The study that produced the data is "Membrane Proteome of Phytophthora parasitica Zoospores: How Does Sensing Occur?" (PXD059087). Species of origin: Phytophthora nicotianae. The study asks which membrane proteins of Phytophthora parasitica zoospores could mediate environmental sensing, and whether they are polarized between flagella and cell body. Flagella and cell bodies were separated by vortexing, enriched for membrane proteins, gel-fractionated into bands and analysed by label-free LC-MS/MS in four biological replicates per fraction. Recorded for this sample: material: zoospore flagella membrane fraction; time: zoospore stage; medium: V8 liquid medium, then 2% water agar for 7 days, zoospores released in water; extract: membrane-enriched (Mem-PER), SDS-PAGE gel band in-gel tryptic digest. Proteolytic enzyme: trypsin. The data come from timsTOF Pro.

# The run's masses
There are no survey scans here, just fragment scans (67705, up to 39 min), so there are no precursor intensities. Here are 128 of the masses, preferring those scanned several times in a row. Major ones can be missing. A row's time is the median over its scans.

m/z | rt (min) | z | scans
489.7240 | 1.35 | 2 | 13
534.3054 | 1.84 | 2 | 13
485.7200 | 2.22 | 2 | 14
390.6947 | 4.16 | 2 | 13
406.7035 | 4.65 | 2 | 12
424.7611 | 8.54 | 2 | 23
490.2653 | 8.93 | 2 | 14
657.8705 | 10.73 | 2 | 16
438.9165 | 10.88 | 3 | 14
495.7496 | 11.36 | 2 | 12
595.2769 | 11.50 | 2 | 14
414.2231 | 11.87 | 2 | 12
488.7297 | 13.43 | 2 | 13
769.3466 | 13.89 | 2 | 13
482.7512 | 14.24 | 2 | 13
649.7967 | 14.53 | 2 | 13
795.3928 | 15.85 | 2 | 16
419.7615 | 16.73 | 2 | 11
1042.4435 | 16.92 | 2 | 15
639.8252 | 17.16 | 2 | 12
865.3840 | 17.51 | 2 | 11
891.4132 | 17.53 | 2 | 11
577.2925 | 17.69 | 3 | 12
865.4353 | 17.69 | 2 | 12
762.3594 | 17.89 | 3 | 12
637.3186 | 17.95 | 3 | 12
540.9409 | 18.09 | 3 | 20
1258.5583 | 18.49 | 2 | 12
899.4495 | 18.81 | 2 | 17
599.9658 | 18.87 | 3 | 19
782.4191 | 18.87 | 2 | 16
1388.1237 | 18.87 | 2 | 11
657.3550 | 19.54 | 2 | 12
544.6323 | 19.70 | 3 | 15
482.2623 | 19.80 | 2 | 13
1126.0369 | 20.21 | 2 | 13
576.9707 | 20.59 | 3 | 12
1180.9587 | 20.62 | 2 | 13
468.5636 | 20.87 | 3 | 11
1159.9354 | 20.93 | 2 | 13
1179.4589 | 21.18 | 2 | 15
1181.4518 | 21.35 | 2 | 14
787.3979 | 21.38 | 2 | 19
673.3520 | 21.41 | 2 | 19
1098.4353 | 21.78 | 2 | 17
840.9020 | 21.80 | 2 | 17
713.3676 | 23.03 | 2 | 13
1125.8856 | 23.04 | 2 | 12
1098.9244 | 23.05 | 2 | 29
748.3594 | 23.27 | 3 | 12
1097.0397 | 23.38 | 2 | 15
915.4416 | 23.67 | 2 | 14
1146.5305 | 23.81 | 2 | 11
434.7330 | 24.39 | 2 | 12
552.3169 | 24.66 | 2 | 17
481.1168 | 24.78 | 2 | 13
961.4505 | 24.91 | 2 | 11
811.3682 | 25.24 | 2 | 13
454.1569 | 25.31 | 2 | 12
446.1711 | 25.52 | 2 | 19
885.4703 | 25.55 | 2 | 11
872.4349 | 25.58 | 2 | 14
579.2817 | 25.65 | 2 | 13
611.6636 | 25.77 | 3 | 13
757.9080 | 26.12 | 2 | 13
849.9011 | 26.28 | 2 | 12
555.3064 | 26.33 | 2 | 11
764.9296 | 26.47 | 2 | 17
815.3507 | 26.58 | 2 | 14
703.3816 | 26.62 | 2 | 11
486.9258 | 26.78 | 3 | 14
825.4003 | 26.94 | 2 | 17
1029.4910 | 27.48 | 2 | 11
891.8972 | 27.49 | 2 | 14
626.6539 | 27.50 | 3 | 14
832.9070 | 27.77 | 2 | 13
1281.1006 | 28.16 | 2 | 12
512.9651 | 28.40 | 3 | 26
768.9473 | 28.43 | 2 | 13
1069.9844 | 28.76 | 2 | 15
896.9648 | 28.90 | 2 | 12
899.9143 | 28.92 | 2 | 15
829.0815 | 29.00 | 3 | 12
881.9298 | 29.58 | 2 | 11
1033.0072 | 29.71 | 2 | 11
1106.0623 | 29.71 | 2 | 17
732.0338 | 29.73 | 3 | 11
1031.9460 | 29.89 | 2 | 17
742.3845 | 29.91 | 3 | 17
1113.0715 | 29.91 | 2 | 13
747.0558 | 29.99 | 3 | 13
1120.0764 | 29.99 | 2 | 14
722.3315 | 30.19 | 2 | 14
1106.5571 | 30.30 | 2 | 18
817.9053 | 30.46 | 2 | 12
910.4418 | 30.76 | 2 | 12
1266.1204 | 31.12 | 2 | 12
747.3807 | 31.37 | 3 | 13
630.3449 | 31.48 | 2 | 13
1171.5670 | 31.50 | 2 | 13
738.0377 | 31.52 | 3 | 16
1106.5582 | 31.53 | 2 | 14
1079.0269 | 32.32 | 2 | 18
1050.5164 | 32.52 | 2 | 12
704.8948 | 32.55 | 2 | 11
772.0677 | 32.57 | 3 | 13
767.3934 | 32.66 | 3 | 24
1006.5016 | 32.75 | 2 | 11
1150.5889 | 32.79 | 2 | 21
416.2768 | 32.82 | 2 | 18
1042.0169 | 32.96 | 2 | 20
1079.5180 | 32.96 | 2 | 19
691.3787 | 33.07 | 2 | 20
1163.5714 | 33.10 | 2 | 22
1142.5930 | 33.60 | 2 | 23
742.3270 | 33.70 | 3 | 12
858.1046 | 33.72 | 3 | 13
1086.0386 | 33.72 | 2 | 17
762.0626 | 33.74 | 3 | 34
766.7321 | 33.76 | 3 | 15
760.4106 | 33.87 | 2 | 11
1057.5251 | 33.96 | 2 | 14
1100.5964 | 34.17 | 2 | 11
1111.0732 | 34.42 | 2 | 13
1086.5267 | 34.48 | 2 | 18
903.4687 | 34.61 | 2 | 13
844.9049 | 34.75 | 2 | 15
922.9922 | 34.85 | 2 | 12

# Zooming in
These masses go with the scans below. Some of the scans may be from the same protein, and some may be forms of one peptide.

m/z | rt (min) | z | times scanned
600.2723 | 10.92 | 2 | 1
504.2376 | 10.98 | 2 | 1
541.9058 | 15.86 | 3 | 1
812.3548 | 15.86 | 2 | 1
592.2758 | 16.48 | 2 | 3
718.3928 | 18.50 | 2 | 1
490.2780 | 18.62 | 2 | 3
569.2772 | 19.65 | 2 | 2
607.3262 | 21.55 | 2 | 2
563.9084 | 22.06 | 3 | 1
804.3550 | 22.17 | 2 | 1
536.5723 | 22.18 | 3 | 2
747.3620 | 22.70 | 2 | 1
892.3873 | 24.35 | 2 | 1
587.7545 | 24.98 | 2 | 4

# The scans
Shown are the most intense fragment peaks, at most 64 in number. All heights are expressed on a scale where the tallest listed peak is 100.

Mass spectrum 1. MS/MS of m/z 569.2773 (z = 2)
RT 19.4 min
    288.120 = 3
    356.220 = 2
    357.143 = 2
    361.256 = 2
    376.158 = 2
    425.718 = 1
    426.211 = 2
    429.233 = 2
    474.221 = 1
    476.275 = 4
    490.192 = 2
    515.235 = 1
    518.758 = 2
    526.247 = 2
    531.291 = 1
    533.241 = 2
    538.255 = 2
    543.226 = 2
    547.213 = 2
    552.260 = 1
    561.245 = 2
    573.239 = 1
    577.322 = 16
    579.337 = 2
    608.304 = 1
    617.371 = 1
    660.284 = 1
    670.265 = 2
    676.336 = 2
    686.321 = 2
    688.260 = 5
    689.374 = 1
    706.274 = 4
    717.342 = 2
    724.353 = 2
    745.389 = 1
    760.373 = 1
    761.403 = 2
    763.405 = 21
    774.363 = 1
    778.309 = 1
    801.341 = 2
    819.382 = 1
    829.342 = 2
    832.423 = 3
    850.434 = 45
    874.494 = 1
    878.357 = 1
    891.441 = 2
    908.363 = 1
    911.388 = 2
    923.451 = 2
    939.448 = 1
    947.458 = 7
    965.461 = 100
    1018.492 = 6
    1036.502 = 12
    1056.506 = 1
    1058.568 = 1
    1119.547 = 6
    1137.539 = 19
Top candidate: TADSWTDTIK (99%)
Protein: Elicitin protein SOL2C-D-E (AM587_10014424, W2GDH4)
Annotation:
- 476.275: y4
- 577.322: y5
- 763.405: y6
- 850.434: y7
- 425.718: y7++
- 965.461: y8
- 1036.502: y9
- 518.758: y9++
- 288.120: b3
- 878.357: b8
- 745.389: y6-H2O
- 832.423: y7-H2O
- 947.458: y8-H2O
- 1018.492: y9-H2O
- 357.143: b4-H2O
- 543.226: b5-H2O
- 490.192: int DSWT

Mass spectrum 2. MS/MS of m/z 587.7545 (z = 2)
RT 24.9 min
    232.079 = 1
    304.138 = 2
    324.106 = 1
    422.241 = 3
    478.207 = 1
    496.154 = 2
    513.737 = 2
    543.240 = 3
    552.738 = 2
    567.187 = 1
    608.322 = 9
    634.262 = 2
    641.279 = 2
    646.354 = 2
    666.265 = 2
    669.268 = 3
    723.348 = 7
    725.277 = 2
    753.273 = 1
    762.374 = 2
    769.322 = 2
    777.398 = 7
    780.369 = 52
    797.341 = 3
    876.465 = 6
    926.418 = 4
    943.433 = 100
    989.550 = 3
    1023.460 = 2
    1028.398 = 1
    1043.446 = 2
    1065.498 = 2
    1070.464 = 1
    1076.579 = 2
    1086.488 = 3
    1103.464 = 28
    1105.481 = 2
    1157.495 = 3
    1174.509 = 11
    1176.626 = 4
Top candidate: AC[Carbamidomethyl]YGDWFQK (99%)
Protein: Elicitin protein SOL2C-D-E (AM587_10014424, W2GDH4)
Annotation:
- 422.241: y3
- 608.322: y4
- 723.348: y5
- 780.369: y6
- 943.433: y7
- 1103.464: y8
- 232.079: b2
- 567.187: b5
- 753.273: b6
- 1028.398: b8
- 725.277: a6
- 1174.509: prec
- 496.154: int C[Carbamidomethyl]YGD

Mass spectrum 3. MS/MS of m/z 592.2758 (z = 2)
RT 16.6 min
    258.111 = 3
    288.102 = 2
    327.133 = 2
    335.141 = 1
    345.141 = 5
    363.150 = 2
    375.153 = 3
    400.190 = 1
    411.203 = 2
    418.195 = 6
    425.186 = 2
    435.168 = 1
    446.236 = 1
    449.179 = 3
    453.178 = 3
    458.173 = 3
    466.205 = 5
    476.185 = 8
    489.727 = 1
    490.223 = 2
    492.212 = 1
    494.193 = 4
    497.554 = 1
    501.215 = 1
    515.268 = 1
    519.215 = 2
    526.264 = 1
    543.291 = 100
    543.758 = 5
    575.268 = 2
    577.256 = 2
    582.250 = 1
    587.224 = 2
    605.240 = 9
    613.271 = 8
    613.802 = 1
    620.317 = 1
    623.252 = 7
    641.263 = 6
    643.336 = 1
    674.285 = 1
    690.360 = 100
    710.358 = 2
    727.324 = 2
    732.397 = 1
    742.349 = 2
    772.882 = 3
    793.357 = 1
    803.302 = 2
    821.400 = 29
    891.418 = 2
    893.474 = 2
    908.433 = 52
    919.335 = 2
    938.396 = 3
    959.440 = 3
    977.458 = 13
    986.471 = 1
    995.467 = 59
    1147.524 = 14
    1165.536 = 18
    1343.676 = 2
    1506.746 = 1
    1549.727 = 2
Top candidate: STSSMFPAEAR (99%)
Protein: Mitochondrial inner membrane protease ATP23 (L914_11601, W2GIS1)
Annotation:
- 446.236: y4
- 543.291: y5
- 690.360: y6
- 821.400: y7
- 411.203: y7++
- 908.433: y8
- 995.467: y9
- 363.150: b4
- 494.193: b5
- 641.263: b6
- 938.396: b9
- 526.264: y5-NH3
- 977.458: y9-H2O
- 489.727: y9-NH3++
- 258.111: b3-H2O
- 345.141: b4-H2O
- 476.185: b5-H2O
- 623.252: b6-H2O
- 613.271: a6

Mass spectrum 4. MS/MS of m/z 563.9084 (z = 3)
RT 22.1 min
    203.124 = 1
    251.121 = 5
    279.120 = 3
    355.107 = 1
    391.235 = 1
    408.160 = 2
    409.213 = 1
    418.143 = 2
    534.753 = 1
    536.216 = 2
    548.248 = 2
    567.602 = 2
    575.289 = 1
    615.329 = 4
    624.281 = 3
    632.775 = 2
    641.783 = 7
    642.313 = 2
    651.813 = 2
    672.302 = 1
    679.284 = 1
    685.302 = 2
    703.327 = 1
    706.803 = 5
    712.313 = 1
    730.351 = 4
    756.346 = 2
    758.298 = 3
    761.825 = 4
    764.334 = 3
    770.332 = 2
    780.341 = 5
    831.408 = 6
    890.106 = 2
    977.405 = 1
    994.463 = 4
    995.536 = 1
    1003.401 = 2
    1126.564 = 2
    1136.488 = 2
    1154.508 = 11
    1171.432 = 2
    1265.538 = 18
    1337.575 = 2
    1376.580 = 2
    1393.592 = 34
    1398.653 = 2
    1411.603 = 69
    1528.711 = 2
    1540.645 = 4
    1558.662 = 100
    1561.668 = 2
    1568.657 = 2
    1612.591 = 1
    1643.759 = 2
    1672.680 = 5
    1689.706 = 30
Top candidate: MFEQC[Carbamidomethyl]YTDHSPFK (99%)
Protein: Mitochondrial inner membrane protease ATP23 (L914_11601, W2GIS1)
Annotation:
- 391.235: y3
- 615.329: y5
- 730.351: y6
- 831.408: y7
- 994.463: y8
- 1154.508: y9
- 641.783: y10++
- 1411.603: y11
- 1558.662: y12
- 279.120: b2
- 408.160: b3
- 536.216: b4
- 1136.488: y9-H2O
- 1265.538: y10-NH3
- 632.775: y10-H2O++
- 1393.592: y11-H2O
- 1540.645: y12-H2O
- 251.121: a2
- 1689.706: prec
- 418.143: int EQC[Carbamidomethyl]

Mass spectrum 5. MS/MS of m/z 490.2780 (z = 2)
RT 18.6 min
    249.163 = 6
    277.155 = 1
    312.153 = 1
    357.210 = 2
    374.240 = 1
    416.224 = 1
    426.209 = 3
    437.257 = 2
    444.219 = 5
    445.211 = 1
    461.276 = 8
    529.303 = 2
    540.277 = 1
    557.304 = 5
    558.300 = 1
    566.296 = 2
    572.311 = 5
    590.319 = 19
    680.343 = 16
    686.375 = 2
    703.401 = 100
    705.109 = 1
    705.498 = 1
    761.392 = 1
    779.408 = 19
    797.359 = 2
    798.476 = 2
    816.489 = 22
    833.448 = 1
Top candidate: YILESLGGK (99%)
Protein: Glutamate carboxypeptidase (L917_02125, W2LXD0)
Annotation:
- 374.240: y4
- 461.276: y5
- 590.319: y6
- 703.401: y7
- 816.489: y8
- 277.155: b2
- 833.448: b8
- 572.311: y6-H2O
- 686.375: y7-NH3
- 798.476: y8-H2O
- 249.163: a2

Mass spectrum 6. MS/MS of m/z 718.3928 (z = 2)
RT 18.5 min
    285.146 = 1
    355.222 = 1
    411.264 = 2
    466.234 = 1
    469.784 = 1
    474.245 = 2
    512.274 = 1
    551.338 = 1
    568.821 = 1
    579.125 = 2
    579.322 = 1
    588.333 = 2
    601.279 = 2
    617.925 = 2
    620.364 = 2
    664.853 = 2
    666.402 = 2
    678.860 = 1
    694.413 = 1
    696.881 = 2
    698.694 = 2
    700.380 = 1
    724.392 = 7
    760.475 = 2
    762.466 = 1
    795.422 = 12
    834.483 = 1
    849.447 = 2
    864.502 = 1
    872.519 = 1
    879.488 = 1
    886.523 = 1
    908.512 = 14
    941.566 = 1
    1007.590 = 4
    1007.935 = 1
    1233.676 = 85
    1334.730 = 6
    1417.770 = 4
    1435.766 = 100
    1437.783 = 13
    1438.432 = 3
Top candidate: TTPEVLAHLNANR (99%)
Protein: LarA-like N-terminal domain-containing protein (AM588_10006858, A0A0W8DHD7)
Annotation:
- 474.245: y4
- 724.392: y6
- 795.422: y7
- 908.512: y8
- 1007.590: y9
- 568.821: y10++
- 1233.676: y11
- 1334.730: y12
- 849.447: b8
- 1435.766: prec

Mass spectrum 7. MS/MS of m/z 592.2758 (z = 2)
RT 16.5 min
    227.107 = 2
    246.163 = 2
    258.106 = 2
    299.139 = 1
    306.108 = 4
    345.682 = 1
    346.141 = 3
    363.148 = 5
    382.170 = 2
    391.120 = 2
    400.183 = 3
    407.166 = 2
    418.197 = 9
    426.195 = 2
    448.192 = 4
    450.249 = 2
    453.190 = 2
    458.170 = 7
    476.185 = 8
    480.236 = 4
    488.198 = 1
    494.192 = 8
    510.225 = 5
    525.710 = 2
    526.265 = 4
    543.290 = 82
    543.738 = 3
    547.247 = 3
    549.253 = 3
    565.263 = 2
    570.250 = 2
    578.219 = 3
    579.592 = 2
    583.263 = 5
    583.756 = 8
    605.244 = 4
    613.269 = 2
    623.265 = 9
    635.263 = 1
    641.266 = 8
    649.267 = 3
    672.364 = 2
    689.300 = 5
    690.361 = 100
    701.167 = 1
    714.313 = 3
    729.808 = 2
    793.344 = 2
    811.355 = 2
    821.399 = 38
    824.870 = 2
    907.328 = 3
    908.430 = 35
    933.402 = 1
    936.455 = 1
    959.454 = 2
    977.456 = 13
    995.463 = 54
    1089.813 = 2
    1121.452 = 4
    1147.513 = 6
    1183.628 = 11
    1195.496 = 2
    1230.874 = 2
Same precursor as scan 3 and at about the same time. Shared peaks include scan 3's b4, b5, b6, y5, y6, y7, y8 and y9.
Top candidate: STSSMFPAEAR (99%)
Protein: Mitochondrial inner membrane protease ATP23 (L914_11601, W2GIS1)
Annotation:
- 543.290: y5
- 690.361: y6
- 345.682: y6++
- 821.399: y7
- 908.430: y8
- 995.463: y9
- 363.148: b4
- 494.192: b5
- 641.266: b6
- 526.265: y5-NH3
- 977.456: y9-H2O
- 258.106: b3-H2O
- 476.185: b5-H2O
- 613.269: a6
- 583.756: prec-NH3++

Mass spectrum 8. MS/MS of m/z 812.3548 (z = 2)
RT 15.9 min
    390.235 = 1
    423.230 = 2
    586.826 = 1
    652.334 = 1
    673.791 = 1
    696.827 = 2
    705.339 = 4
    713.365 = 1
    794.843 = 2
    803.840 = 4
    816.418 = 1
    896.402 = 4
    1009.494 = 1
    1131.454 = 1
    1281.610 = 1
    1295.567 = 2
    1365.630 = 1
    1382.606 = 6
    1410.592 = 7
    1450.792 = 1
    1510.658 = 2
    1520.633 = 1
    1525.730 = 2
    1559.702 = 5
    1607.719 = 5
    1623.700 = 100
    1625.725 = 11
Top candidate: NVDNDWM[Oxidation]DEVKDK (90%)
Protein: Elicitin protein SOL2C-D-E (AM587_10014424, W2GDH4)
Annotation:
- 390.235: y3
- 1295.567: y10
- 1410.592: y11
- 803.840: prec-NH3++
- 1623.700: prec

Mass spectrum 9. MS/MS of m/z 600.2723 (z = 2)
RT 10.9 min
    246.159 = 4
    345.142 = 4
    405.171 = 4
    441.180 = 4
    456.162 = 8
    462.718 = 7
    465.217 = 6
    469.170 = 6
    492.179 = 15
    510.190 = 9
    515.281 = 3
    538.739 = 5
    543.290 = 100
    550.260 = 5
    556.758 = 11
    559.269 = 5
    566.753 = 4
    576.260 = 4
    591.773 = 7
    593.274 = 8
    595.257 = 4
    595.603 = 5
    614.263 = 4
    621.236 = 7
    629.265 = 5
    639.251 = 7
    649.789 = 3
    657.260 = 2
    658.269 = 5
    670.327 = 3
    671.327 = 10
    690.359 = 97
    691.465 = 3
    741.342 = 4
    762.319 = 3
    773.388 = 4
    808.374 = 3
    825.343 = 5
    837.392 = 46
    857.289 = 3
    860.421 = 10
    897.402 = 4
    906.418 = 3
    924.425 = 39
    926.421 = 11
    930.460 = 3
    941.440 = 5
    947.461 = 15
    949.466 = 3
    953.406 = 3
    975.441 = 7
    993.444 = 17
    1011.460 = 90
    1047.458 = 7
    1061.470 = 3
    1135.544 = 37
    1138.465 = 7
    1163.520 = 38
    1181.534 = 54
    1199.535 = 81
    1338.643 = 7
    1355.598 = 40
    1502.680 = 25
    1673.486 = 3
Compared with scan 3, the neutral mass is about 15.99 Da heavier. Shared peaks include that scan's y5 and y6. Shifted by that mass: scan 3's b5 to 510.190, b6 to 657.260, y7 to 837.392, y8 to 924.425, y9 to 1011.460.
Top candidate: STSSM[Oxidation]FPAEAR (99%)
Protein: Mitochondrial inner membrane protease ATP23 (L914_11601, W2GIS1)
Annotation:
- 246.159: y2
- 543.290: y5
- 690.359: y6
- 837.392: y7
- 924.425: y8
- 462.718: y8++
- 1011.460: y9
- 556.758: y10++
- 510.190: b5
- 657.260: b6
- 825.343: b8
- 906.418: y8-H2O
- 947.461: y9-CH4SO
- 993.444: y9-H2O
- 345.142: b4-H2O
- 492.179: b5-H2O
- 639.251: b6-H2O
- 629.265: a6
- 1199.535: prec

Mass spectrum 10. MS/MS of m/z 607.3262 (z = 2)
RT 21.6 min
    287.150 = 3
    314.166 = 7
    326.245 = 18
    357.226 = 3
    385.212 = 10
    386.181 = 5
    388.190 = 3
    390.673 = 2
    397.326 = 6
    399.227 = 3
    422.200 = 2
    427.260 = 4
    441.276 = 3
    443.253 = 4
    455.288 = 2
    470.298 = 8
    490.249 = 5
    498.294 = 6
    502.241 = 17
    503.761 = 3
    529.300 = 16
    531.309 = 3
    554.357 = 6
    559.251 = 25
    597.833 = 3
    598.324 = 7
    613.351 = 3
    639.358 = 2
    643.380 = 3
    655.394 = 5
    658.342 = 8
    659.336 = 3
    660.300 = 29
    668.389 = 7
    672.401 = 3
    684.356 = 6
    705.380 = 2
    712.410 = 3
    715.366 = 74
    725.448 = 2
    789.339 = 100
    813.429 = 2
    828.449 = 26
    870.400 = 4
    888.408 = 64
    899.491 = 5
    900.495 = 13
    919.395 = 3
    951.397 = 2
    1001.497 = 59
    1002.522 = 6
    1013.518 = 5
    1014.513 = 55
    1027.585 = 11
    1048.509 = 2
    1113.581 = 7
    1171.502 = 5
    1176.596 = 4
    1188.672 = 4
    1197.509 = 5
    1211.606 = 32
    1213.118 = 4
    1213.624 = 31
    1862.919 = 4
Top candidate: VLLVETGPDDR (99%)
Protein: Choline dehydrogenase (L917_14462, W2KNC9)
Annotation:
- 559.251: y5
- 660.300: y6
- 789.339: y7
- 888.408: y8
- 1001.497: y9
- 326.245: b3
- 554.357: b5
- 655.394: b6
- 870.400: y8-H2O
- 598.324: prec-H2O++
- 443.253: int LVET
- 455.288: int LLVE

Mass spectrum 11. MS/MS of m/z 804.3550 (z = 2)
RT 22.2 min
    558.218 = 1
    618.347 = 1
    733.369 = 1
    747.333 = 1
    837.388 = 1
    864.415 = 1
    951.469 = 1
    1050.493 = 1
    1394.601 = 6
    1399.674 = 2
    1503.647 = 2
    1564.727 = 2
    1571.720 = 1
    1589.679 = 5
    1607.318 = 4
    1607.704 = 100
Top candidate: NVDNDWMDEVKDK (90%)
Protein: Elicitin protein SOL2C-D-E (AM587_10014424, W2GDH4)
Annotation:
- 618.347: y5
- 733.369: y6
- 864.415: y7
- 1050.493: y8
- 1394.601: y11
- 747.333: y12++
- 558.218: b5
- 1607.704: prec

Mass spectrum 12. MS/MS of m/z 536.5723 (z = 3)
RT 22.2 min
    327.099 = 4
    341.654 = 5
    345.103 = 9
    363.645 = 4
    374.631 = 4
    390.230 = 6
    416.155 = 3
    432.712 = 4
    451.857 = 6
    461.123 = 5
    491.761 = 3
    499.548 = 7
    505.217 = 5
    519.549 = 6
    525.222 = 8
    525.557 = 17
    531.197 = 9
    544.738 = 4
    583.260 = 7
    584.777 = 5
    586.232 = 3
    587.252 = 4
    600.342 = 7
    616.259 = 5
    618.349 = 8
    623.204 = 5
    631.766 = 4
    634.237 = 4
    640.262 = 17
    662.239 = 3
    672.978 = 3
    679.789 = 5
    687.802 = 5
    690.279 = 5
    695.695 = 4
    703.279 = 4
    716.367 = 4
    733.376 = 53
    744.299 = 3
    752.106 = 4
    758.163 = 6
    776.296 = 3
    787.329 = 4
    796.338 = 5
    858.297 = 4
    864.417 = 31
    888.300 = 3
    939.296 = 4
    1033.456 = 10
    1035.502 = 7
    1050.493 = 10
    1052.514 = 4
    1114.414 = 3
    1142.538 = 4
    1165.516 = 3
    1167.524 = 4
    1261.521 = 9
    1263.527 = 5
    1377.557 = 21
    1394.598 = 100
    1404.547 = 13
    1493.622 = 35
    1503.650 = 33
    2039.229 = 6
The same neutral mass as scan 11, at another charge and at about the same time. Shared peaks include that scan's y5, y6, y7, y8 and y11.
Top candidate: NVDNDWMDEVKDK (99%)
Protein: Elicitin protein SOL2C-D-E (AM587_10014424, W2GDH4)
Annotation:
- 618.349: y5
- 733.376: y6
- 864.417: y7
- 432.712: y7++
- 1050.493: y8
- 1165.516: y9
- 583.260: y9++
- 1394.598: y11
- 744.299: b6
- 600.342: y5-H2O
- 1377.557: y11-NH3
- 345.103: int DND
- 416.155: int NDW

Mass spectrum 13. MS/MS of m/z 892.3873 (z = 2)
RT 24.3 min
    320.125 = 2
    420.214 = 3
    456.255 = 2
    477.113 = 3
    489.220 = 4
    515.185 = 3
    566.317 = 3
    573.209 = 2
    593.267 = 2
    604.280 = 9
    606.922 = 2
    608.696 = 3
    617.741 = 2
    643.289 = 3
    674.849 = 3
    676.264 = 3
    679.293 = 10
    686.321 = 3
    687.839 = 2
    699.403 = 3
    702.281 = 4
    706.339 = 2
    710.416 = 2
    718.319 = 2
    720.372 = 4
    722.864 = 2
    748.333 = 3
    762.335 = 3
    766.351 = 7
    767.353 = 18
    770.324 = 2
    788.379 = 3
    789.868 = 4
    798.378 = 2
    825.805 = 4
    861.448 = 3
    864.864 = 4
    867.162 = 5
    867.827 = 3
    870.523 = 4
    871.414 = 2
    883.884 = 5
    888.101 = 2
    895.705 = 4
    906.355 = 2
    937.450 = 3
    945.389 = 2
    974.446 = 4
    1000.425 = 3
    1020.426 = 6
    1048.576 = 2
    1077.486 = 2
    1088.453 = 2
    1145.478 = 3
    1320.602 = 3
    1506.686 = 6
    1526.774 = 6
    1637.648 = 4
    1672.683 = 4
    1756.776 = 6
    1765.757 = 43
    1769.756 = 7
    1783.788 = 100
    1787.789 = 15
Top candidate: unassigned

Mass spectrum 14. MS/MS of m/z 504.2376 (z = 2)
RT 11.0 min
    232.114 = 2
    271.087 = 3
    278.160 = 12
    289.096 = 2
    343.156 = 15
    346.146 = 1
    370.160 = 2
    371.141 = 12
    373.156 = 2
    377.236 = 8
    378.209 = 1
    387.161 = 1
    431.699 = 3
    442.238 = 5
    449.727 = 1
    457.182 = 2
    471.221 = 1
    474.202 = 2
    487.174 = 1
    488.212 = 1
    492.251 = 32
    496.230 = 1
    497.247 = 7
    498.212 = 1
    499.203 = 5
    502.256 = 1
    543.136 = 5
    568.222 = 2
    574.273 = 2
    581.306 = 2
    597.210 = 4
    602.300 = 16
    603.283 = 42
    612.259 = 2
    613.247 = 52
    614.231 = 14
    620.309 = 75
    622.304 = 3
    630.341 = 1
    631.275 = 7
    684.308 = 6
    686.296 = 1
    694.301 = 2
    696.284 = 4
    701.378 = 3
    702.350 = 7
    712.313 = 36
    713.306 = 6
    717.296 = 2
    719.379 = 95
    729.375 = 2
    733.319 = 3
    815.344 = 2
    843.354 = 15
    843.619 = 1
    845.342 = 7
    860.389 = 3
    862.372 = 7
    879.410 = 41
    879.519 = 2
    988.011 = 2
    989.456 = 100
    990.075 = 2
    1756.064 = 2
Top candidate: QC[Carbamidomethyl]VQDVMK (99%)
Protein: Elicitin protein SOL2C-D-E (AM587_10014424, W2GDH4)
Annotation:
- 492.251: y4
- 620.309: y5
- 719.379: y6
- 879.410: y7
- 289.096: b2
- 602.300: y5-H2O
- 603.283: y5-NH3
- 702.350: y6-NH3
- 431.699: y7-NH3++
- 271.087: b2-H2O
- 370.160: b3-H2O
- 371.141: b3-NH3
- 498.212: b4-H2O
- 499.203: b4-NH3
- 613.247: b5-H2O
- 614.231: b5-NH3
- 712.313: b6-H2O
- 843.354: b7-H2O
- 346.146: int DVM
- 474.202: int QDVM

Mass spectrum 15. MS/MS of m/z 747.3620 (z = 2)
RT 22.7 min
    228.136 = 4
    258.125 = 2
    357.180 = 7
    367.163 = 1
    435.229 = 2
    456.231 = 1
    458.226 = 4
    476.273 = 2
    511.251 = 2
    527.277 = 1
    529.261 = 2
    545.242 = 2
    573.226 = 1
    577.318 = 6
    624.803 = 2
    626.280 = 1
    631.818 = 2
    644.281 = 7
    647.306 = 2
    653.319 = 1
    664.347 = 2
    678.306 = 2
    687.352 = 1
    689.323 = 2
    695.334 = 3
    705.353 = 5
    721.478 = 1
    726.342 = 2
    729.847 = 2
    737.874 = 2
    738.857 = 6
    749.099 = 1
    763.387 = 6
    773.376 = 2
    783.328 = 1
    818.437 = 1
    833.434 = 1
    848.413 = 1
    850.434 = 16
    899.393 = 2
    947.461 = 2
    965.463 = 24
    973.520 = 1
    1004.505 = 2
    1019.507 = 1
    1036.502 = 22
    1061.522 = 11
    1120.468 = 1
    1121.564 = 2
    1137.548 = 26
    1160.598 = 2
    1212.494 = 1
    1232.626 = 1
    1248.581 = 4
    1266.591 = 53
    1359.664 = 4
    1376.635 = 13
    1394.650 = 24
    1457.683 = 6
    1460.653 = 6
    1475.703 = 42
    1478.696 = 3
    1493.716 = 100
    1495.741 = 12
Against scan 1, this peptide measures about 356.17 Da heavier. The peaks in common include scan 1's y4, y5, y7, y8 and y9.
Top candidate: VQETADSWTDTIK (99%)
Protein: Elicitin protein SOL2C-D-E (AM587_10014424, W2GDH4)
Annotation:
- 476.273: y4
- 577.318: y5
- 850.434: y7
- 965.463: y8
- 1036.502: y9
- 1137.548: y10
- 1266.591: y11
- 1394.650: y12
- 228.136: b2
- 357.180: b3
- 458.226: b4
- 529.261: b5
- 947.461: y8-H2O
- 1248.581: y11-H2O
- 1376.635: y12-H2O
- 689.323: y12-NH3++
- 511.251: b5-H2O
- 626.280: b6-H2O
- 899.393: b8-H2O
- 738.857: prec-NH3++
- 1493.716: prec

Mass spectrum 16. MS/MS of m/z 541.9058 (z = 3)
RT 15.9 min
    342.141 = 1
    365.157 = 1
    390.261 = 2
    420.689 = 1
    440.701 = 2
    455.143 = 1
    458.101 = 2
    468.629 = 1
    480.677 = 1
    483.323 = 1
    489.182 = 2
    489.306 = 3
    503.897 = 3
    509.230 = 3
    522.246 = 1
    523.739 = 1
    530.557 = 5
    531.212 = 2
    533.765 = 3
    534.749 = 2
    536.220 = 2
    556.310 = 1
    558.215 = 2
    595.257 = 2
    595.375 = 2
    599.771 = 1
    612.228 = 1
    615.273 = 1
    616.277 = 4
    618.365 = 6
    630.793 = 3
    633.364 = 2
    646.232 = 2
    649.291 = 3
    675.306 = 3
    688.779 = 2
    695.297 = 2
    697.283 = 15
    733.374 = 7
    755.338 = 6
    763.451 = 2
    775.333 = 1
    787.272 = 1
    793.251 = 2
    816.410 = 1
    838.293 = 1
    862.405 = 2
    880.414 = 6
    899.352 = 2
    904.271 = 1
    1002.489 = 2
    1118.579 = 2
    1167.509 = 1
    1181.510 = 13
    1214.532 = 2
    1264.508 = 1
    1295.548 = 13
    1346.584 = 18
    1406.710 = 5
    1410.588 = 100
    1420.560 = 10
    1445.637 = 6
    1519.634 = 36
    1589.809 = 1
Against scan 11, this peptide measures about 16.00 Da heavier. The peaks in common include that scan's b5 and y6. Moved by the same mass, divided by the ion's charge: scan 11's y7 to 880.414, y11 to 1410.588, y12++ to 755.338.
Top candidate: NVDNDWM[Oxidation]DEVKDK (99%)
Protein: Elicitin protein SOL2C-D-E (AM587_10014424, W2GDH4)
Annotation:
- 489.306: y4
- 733.374: y6
- 880.414: y7
- 440.701: y7++
- 1181.510: y9
- 1295.548: y10
- 1410.588: y11
- 755.338: y12++
- 558.215: b5
- 816.410: y7-CH4SO
- 862.405: y7-H2O
- 1002.489: y8-CH4SO
- 1346.584: y11-CH4SO
- 697.283: y11-NH3++
- 536.220: prec-NH3+++

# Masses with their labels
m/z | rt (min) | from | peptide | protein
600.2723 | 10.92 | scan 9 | STSSM[Oxidation]FPAEAR | Mitochondrial inner membrane protease ATP23 (W2GIS1)
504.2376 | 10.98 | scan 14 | QC[Carbamidomethyl]VQDVMK | Elicitin protein SOL2C-D-E (W2GDH4)
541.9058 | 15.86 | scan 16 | NVDNDWM[Oxidation]DEVKDK | Elicitin protein SOL2C-D-E (W2GDH4)
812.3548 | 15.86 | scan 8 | NVDNDWM[Oxidation]DEVKDK | Elicitin protein SOL2C-D-E (W2GDH4)
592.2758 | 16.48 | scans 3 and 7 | STSSMFPAEAR | Mitochondrial inner membrane protease ATP23 (W2GIS1)
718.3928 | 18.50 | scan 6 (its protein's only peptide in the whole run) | TTPEVLAHLNANR | LarA-like N-terminal domain-containing protein (A0A0W8DHD7) (rests on one peptide)
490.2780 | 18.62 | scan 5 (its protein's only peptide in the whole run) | YILESLGGK | Glutamate carboxypeptidase (W2LXD0) (rests on one peptide)
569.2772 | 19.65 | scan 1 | TADSWTDTIK | Elicitin protein SOL2C-D-E (W2GDH4)
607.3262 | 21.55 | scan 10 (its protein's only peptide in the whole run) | VLLVETGPDDR | Choline dehydrogenase (W2KNC9) (rests on one peptide)
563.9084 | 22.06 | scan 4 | MFEQC[Carbamidomethyl]YTDHSPFK | Mitochondrial inner membrane protease ATP23 (W2GIS1)
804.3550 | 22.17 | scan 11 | NVDNDWMDEVKDK | Elicitin protein SOL2C-D-E (W2GDH4)
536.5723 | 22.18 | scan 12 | NVDNDWMDEVKDK | Elicitin protein SOL2C-D-E (W2GDH4)
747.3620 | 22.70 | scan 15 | VQETADSWTDTIK | Elicitin protein SOL2C-D-E (W2GDH4)
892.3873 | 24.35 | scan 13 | unlabelled | -
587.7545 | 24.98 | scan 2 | AC[Carbamidomethyl]YGDWFQK | Elicitin protein SOL2C-D-E (W2GDH4)

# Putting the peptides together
- Scans 1, 2, 8, 11, 12, 14, 15 and 16: 5 peptides of Elicitin protein SOL2C-D-E (AM587_10014424, W2GDH4). These scans cover residues 15-23, 43-50, 63-75 and 116-128 of its 145 residues.
- Scans 3, 4, 7 and 9: 2 peptides of Mitochondrial inner membrane protease ATP23 (L914_11601, W2GIS1). These scans cover residues 160-170 and 176-188 of its 190 residues.